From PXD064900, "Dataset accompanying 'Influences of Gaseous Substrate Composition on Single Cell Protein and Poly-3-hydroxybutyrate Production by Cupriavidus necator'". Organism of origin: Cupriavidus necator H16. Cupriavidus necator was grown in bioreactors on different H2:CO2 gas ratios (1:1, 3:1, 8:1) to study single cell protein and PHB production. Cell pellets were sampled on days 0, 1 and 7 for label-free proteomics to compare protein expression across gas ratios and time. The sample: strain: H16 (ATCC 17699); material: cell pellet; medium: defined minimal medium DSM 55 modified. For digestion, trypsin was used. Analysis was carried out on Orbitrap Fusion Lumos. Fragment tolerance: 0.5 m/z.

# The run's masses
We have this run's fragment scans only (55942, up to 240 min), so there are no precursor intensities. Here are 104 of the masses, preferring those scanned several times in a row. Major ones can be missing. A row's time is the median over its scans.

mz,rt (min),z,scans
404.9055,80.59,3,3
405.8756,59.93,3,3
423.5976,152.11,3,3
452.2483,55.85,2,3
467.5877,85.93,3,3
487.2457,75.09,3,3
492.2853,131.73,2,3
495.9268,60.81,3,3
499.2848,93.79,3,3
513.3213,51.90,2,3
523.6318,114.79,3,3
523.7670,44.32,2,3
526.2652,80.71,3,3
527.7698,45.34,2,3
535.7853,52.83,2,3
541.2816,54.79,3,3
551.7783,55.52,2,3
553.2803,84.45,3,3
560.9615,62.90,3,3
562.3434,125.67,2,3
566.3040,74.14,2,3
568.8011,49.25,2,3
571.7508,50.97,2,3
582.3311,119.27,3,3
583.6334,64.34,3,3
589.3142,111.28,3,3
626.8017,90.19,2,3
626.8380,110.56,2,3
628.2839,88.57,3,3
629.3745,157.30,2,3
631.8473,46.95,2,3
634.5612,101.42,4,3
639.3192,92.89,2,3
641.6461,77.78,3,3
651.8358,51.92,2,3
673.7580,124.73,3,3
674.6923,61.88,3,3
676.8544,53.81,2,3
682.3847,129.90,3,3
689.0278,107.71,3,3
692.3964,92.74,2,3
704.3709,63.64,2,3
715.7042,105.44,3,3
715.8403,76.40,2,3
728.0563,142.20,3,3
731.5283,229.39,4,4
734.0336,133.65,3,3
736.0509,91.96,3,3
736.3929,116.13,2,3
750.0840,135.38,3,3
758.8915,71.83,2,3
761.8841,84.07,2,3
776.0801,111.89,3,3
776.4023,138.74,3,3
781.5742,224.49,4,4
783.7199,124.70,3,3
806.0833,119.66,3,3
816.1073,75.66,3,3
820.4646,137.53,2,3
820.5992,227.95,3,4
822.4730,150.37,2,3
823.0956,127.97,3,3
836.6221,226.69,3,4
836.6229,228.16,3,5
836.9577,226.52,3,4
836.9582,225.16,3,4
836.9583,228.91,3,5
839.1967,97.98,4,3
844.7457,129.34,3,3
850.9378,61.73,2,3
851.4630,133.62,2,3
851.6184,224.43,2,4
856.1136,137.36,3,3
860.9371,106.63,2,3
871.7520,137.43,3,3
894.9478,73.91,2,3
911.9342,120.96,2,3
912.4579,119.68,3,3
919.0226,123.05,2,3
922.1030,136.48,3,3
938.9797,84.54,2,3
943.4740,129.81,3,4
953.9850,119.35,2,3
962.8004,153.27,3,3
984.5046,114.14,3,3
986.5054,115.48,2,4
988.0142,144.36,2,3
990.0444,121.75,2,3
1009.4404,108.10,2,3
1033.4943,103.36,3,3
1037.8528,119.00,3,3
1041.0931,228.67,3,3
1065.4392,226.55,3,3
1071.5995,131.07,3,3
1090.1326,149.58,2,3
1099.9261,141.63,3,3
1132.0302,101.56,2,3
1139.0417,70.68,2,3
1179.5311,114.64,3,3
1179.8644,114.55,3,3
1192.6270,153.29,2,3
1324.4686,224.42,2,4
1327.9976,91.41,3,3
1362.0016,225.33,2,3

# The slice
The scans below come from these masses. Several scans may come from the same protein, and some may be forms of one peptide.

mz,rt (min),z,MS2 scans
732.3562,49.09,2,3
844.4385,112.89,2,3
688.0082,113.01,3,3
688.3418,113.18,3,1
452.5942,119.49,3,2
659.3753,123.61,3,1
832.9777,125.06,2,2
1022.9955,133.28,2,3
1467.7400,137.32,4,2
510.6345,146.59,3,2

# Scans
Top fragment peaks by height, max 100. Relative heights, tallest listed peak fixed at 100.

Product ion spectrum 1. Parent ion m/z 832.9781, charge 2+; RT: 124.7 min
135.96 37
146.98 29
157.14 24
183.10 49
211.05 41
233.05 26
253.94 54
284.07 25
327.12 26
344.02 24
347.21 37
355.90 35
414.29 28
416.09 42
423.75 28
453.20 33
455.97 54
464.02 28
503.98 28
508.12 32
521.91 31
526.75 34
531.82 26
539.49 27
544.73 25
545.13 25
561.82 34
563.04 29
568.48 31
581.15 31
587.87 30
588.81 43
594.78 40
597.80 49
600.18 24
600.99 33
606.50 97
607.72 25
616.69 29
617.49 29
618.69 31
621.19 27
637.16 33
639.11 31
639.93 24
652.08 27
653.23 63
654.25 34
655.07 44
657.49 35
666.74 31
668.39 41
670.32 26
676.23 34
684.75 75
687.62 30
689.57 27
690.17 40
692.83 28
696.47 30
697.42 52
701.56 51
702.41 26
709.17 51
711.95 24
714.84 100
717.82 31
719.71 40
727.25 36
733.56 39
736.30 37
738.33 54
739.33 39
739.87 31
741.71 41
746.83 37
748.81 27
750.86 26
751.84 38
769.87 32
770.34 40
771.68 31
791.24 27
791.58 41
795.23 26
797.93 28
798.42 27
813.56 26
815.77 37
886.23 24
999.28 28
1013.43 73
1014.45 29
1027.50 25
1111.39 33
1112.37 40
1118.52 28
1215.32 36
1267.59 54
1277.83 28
Top candidate: IETPLVELDAPVIAGK
Confidence: 90%
Protein: Uracil phosphoribosyltransferase (upp, Q0KD57)
Peak annotations: 146.98 (y1 +K), 655.07 (y7), 770.34 (y8 +D), 1111.39 (y11 +VEL), 711.95 (y14++ +TPL), 344.02 (b3 +IET), 653.23 (b6 +PLV), 654.25 (b6 13C)

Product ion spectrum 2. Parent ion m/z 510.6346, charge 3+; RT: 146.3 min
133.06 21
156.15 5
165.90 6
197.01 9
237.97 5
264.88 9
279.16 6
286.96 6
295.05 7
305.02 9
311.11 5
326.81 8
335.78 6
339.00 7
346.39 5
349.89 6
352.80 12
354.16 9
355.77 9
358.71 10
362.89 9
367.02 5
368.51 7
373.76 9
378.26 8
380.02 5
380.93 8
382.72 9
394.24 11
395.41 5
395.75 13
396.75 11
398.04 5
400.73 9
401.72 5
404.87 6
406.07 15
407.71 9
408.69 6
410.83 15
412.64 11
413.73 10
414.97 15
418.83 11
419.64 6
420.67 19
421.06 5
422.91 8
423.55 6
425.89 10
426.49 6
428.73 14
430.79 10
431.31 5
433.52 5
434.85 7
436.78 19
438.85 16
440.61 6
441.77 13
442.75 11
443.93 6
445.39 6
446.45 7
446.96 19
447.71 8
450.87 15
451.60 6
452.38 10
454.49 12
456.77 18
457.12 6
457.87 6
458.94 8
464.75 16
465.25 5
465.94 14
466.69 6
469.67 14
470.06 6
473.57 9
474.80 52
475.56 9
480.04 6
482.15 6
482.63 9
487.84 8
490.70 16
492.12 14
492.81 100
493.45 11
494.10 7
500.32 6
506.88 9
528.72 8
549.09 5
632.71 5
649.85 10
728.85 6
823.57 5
Top candidate: no confident match

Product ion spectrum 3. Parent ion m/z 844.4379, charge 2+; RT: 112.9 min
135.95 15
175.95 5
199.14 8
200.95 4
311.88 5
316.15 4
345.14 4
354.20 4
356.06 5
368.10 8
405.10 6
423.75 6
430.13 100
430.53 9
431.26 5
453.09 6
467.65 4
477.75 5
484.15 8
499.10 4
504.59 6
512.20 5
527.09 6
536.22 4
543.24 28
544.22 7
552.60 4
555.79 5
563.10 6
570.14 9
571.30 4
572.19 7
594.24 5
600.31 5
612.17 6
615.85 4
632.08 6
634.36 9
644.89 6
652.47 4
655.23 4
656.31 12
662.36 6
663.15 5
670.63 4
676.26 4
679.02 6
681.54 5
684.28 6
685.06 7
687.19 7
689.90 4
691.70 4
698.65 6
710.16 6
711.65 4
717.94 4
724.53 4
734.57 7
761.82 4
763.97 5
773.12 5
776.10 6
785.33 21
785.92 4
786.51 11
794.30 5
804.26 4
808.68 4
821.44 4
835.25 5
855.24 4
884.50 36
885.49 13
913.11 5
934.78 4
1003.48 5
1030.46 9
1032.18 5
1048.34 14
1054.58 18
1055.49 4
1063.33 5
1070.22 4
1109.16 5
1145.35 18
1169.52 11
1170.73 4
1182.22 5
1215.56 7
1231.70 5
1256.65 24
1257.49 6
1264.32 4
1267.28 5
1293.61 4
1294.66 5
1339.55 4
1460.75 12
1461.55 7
Top candidate: AGVGM[+15.9949]SDGLVELIPSAR
Confidence: 99%
Protein: Uracil phosphoribosyltransferase (upp, Q0KD57)
Peak annotations: 430.13 (y4), 543.24 (y5 +I), 656.31 (y6 +L), 785.33 (y7 +E), 884.50 (y8 +V), 1054.58 (y10 +GL), 1169.52 (y11 +D), 1256.65 (y12 +S), 1460.75 (y14 +GM[+15.9949]), 634.36 (b7), 804.26 (b9 +GL), 1145.35 (b12 +VEL), 316.15 (y3-NH3), 544.22 (y5 13C), 885.49 (y8 13C), 1055.49 (y10 13C), 1257.49 (y12 13C), 1461.55 (y14 13C)

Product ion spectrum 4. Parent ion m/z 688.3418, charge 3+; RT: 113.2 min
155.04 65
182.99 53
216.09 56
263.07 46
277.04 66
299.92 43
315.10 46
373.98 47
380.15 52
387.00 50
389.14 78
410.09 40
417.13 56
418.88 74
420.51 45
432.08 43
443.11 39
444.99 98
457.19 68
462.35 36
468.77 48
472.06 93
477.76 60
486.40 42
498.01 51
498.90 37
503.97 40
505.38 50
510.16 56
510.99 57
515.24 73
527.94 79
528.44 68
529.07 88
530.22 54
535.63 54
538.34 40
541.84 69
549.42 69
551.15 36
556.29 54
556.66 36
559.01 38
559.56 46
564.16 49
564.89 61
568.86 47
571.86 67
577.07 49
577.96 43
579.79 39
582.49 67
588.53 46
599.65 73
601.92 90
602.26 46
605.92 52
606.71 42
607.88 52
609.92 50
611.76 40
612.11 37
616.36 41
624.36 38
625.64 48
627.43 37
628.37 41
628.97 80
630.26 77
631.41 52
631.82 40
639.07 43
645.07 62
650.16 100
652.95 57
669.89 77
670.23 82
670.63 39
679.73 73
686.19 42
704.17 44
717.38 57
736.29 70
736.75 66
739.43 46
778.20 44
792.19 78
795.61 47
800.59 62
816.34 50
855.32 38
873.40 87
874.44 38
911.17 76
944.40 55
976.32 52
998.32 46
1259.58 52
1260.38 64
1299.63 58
Top candidate: QADFEIVDEAADGVEGIKR with an M+1 precursor
Confidence: 95%
Protein: Response regulator transcription factor (narL2, Q0JYQ8)
Peak annotations: 602.26 (y5), 873.40 (y8 +DGV), 1259.58 (y12), 630.26 (y12++), 736.75 (y14++ +IV), 315.10 (b3 +QAD), 462.35 (b4 +F), 652.95 (b12++), 795.61 (b15++ +GVE), 944.40 (y9 or b18++)

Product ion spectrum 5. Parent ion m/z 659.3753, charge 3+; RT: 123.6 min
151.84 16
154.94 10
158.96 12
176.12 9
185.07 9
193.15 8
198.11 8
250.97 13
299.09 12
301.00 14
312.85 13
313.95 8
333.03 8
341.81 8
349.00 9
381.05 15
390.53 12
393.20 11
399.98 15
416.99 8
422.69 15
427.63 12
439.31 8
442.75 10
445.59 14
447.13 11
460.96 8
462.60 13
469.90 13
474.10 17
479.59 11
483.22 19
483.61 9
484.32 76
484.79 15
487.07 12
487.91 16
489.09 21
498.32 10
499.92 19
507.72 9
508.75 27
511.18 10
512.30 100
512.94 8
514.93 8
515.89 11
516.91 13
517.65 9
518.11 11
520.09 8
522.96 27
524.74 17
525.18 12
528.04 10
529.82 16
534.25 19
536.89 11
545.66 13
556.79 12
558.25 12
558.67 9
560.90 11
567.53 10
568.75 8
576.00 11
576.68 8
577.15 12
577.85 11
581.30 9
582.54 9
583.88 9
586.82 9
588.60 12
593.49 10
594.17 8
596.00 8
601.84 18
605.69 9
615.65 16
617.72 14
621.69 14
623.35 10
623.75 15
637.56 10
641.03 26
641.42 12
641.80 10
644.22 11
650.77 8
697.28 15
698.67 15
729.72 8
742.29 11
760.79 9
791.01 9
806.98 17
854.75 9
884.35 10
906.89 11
Top candidate: unassigned

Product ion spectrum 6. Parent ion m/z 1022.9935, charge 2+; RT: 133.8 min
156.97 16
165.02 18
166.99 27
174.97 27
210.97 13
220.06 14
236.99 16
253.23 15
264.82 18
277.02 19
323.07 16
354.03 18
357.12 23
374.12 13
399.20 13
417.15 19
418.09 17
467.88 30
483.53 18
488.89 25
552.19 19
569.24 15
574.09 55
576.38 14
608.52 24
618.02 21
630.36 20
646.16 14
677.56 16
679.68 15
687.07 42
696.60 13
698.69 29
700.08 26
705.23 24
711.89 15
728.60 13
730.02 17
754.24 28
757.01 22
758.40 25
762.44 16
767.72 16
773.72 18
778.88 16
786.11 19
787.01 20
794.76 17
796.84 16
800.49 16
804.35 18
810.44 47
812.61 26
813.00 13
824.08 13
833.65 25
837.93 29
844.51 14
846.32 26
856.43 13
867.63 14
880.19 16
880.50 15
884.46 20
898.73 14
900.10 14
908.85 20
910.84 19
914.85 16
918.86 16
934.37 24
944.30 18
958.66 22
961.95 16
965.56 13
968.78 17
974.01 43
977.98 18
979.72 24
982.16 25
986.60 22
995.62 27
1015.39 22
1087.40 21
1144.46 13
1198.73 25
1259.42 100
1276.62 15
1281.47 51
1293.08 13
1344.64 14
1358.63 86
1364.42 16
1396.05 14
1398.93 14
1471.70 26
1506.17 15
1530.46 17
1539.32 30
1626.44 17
Top candidate: [-17.0265]-QADFEIVDEAADGVEGIKR
Confidence: 99%
Protein: Response regulator transcription factor (narL2, Q0JYQ8)
Peak annotations: 174.97 (y1 +R), 758.40 (y7), 944.30 (y9 +AD), 1015.39 (y10 +A), 1144.46 (y11 +E), 1259.42 (y12 +D), 630.36 (y12++), 1358.63 (y13 +V), 1471.70 (y14 +I), 574.09 (b5), 687.07 (b6 +I), 156.97 (y1-H2O), 399.20 (y3-NH3), 165.02 (b2-H2O), 417.15 (a4)

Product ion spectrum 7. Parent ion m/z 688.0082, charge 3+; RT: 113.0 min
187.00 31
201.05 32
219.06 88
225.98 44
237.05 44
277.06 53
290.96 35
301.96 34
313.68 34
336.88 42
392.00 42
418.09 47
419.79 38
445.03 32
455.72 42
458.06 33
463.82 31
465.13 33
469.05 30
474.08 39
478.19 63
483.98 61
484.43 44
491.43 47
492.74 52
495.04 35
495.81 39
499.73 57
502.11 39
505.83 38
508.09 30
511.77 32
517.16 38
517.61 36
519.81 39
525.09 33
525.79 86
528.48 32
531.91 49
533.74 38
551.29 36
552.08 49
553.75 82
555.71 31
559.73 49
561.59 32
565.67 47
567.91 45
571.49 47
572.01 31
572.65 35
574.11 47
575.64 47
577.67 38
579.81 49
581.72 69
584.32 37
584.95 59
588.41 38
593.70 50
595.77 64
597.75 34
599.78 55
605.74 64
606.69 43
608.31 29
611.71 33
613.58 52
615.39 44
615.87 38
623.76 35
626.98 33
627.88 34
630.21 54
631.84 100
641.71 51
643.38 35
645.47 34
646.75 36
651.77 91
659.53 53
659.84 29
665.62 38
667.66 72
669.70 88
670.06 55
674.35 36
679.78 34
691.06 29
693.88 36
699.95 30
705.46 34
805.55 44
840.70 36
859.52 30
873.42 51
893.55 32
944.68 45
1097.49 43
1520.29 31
Top candidate: QADFEIVDEAADGVEGIKR
Confidence: 90%
Protein: Response regulator transcription factor (narL2, Q0JYQ8)
Peak annotations: 873.42 (y8), 508.09 (y10++ +AA), 679.78 (y13++ +VDE), 559.73 (b10++), 944.68 (b18++ or y9)

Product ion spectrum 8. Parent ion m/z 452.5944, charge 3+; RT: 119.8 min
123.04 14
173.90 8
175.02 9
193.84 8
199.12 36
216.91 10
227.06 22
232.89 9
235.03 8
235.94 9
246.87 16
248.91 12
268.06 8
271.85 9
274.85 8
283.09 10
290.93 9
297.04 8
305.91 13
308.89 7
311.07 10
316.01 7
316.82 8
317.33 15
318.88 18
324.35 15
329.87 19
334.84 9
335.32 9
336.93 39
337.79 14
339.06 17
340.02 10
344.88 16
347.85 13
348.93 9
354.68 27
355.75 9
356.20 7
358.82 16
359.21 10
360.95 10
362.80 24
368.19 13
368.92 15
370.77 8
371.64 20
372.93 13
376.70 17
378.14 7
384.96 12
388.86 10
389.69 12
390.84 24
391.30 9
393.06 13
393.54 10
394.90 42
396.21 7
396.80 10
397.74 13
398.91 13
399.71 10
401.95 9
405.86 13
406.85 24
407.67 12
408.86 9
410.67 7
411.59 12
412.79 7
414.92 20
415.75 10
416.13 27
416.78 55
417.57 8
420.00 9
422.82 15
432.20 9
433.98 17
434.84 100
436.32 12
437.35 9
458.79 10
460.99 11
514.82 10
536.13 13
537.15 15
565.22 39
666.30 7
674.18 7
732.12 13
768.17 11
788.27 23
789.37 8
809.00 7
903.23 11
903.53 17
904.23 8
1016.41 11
Top candidate: ILLIDDHTLFR
Confidence: 95%
Protein: Response regulator transcription factor (narL2, Q0JYQ8)
Peak annotations: 175.02 (y1 +R), 434.84 (y3 +LF), 536.13 (y4 +T), 336.93 (y5++ +H), 788.27 (y6 +D), 394.90 (y6++), 903.23 (y7 +D), 1016.41 (y8 +I), 565.22 (y9++ +L), 227.06 (b2 +IL), 410.67 (b7++), 199.12 (a2), 789.37 (y6 13C)

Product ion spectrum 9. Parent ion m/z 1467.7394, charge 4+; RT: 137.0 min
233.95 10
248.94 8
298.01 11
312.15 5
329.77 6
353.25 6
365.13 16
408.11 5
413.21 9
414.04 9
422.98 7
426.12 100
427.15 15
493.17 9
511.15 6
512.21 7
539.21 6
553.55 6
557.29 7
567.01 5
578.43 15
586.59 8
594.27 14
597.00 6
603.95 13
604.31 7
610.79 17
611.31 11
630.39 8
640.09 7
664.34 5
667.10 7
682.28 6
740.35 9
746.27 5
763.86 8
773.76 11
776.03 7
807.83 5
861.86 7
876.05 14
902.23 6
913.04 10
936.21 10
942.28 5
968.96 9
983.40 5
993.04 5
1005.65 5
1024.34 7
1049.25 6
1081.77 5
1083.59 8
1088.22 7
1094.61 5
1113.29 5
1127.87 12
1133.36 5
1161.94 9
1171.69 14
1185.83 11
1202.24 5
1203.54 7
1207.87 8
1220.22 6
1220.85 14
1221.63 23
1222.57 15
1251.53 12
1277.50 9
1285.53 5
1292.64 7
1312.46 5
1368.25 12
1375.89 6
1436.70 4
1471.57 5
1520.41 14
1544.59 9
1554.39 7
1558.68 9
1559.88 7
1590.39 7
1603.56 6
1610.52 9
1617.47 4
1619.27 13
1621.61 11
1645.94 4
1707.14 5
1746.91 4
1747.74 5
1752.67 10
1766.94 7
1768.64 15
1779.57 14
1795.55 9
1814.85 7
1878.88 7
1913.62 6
Top candidate: no reliable match

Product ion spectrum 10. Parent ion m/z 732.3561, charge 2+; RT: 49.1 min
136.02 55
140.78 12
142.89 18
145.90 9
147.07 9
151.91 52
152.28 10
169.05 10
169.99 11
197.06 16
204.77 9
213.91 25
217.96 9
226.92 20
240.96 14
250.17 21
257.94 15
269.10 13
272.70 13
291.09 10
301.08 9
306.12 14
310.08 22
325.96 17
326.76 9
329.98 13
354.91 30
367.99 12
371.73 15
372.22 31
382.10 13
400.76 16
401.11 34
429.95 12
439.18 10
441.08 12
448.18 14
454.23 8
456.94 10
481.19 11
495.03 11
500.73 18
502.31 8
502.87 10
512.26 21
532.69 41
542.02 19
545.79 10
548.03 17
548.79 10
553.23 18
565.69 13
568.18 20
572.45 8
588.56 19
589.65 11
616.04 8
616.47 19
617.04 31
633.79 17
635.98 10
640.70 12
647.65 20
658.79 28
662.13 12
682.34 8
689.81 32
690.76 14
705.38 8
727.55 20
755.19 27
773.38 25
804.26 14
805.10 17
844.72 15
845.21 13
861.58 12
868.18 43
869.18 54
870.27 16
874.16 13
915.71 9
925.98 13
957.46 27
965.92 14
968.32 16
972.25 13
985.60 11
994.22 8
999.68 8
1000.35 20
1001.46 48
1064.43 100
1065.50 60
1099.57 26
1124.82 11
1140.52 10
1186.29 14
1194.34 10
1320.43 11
Top candidate: AAAGEPVISDSM[+15.9949]TAK
Confidence: 99%
Protein: Response regulator transcription factor (narL2, Q0JYQ8)
Peak annotations: 217.96 (y2 +AK), 553.23 (y5 +SM[+15.9949]T), 755.19 (y7 +SD), 868.18 (y8 +I), 1064.43 (y10 +PV), 532.69 (y10++), 142.89 (b2 +AA), 213.91 (b3 +A), 301.08 (y3-H2O), 382.10 (b5-H2O), 1065.50 (y10 13C)

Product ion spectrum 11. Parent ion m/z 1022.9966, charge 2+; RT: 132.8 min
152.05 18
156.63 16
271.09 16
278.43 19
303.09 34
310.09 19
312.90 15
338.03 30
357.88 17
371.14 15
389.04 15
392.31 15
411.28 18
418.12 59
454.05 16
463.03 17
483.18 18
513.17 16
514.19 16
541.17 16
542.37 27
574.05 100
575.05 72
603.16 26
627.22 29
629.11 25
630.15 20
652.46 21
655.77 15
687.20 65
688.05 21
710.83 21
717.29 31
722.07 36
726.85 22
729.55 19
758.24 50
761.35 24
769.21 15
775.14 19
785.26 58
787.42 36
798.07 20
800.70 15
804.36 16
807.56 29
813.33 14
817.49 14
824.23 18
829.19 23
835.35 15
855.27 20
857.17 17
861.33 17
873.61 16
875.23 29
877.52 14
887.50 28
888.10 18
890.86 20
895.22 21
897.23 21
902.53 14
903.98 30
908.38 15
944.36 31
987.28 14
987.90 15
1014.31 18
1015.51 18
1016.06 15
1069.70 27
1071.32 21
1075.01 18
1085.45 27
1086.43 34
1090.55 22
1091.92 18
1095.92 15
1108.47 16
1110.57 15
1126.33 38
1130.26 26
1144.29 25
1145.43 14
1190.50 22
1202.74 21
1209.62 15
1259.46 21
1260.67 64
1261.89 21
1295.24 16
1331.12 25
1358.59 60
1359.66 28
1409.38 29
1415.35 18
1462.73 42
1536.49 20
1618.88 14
Same precursor as scan 6. The peaks in common include scan 6's b5, b6, y7, y9, y10, y12 and y13.
Top candidate: [-17.0265]-QADFEIVDEAADGVEGIKR
Confidence: 99%
Protein: Response regulator transcription factor (narL2, Q0JYQ8)
Peak annotations: 303.09 (y2 +KR), 758.24 (y7), 944.36 (y9 +AD), 1015.51 (y10 +A), 1259.46 (y12 +DE), 1358.59 (y13 +V), 574.05 (b5), 687.20 (b6 +I), 769.21 (b7-NH3), 688.05 (b6 13C), 1359.66 (y13 13C)

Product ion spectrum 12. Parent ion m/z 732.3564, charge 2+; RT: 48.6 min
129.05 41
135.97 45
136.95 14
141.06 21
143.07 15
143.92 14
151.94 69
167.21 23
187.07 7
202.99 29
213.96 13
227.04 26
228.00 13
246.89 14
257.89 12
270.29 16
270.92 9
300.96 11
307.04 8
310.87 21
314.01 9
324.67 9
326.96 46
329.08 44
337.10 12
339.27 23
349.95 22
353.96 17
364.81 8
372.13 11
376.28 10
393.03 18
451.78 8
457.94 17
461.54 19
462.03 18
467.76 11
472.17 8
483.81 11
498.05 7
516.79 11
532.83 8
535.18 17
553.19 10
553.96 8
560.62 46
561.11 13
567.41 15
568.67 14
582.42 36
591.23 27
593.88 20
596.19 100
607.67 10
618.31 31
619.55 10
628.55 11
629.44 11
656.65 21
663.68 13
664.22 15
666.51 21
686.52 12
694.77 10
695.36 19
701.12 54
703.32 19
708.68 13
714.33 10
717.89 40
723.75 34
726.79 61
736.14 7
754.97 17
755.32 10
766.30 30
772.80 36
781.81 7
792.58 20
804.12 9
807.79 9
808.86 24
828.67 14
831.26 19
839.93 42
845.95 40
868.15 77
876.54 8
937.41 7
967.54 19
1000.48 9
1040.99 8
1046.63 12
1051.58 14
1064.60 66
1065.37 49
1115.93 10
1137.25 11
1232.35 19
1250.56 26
The same precursor as scan 10. The peaks in common include that scan's b2, b3, y5, y7, y8, y10 and y10++.
Top candidate: AAAGEPVISDSM[+15.9949]TAK
Confidence: 99%
Protein: Response regulator transcription factor (narL2, Q0JYQ8)
Peak annotations: 553.19 (y5), 755.32 (y7 +SD), 868.15 (y8 +I), 967.54 (y9 +V), 1064.60 (y10 +P), 532.83 (y10++), 1250.56 (y12 +GE), 143.07 (b2 +AA), 213.96 (b3 +A), 270.92 (b4 +G), 596.19 (b7 +EPV), 129.05 (y1-H2O), 535.18 (y5-H2O), 372.13 (a5)

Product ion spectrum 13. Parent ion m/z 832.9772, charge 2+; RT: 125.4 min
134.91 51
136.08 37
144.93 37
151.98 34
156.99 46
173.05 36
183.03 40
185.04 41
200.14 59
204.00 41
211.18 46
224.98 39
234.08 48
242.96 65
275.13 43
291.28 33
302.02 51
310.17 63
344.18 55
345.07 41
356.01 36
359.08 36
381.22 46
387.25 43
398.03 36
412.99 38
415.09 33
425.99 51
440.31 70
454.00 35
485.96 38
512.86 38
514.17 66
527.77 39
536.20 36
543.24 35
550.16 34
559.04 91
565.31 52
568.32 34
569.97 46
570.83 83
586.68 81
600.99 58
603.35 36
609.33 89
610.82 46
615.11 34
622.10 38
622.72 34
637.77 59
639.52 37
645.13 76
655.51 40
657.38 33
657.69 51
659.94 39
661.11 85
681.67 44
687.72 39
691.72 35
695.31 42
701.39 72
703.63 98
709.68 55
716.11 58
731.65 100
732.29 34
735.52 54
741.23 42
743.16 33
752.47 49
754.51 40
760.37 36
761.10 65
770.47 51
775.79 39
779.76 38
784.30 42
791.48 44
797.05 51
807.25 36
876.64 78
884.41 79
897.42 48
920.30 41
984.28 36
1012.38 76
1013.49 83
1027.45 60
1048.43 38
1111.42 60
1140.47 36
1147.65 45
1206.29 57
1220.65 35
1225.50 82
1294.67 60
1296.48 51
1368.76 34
The same precursor as scan 1. The peaks in common include scan 1's b3, y8 and y11.
Top candidate: IETPLVELDAPVIAGK
Confidence: 90%
Protein: Uracil phosphoribosyltransferase (upp, Q0KD57)
Peak annotations: 204.00 (y2 +GK), 275.13 (y3 +A), 770.47 (y8), 1012.38 (y10 +EL), 1111.42 (y11 +V), 242.96 (b2 +IE), 344.18 (b3 +T)

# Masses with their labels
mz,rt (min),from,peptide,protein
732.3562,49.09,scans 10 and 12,AAAGEPVISDSM[+15.9949]TAK,narL2
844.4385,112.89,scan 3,AGVGM[+15.9949]SDGLVELIPSAR,upp
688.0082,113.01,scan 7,QADFEIVDEAADGVEGIKR,narL2
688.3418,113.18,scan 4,QADFEIVDEAADGVEGIKR with an M+1 precursor,narL2
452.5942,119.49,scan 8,ILLIDDHTLFR,narL2
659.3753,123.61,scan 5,unknown,-
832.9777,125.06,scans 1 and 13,IETPLVELDAPVIAGK,upp
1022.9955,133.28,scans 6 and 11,[-17.0265]-QADFEIVDEAADGVEGIKR,narL2
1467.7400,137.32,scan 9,unknown,-
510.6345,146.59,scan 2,unknown,-

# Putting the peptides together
- Scans 1, 3 and 13: 2 peptides of Uracil phosphoribosyltransferase (upp, Q0KD57). These scans cover residues 61-76 and 86-102 of its 216 residues.
- Scans 4, 6, 7, 8, 10, 11 and 12: 3 peptides of Response regulator transcription factor (narL2, Q0JYQ8). These scans cover residues 5-15, 25-43 and 119-133 of its 218 residues.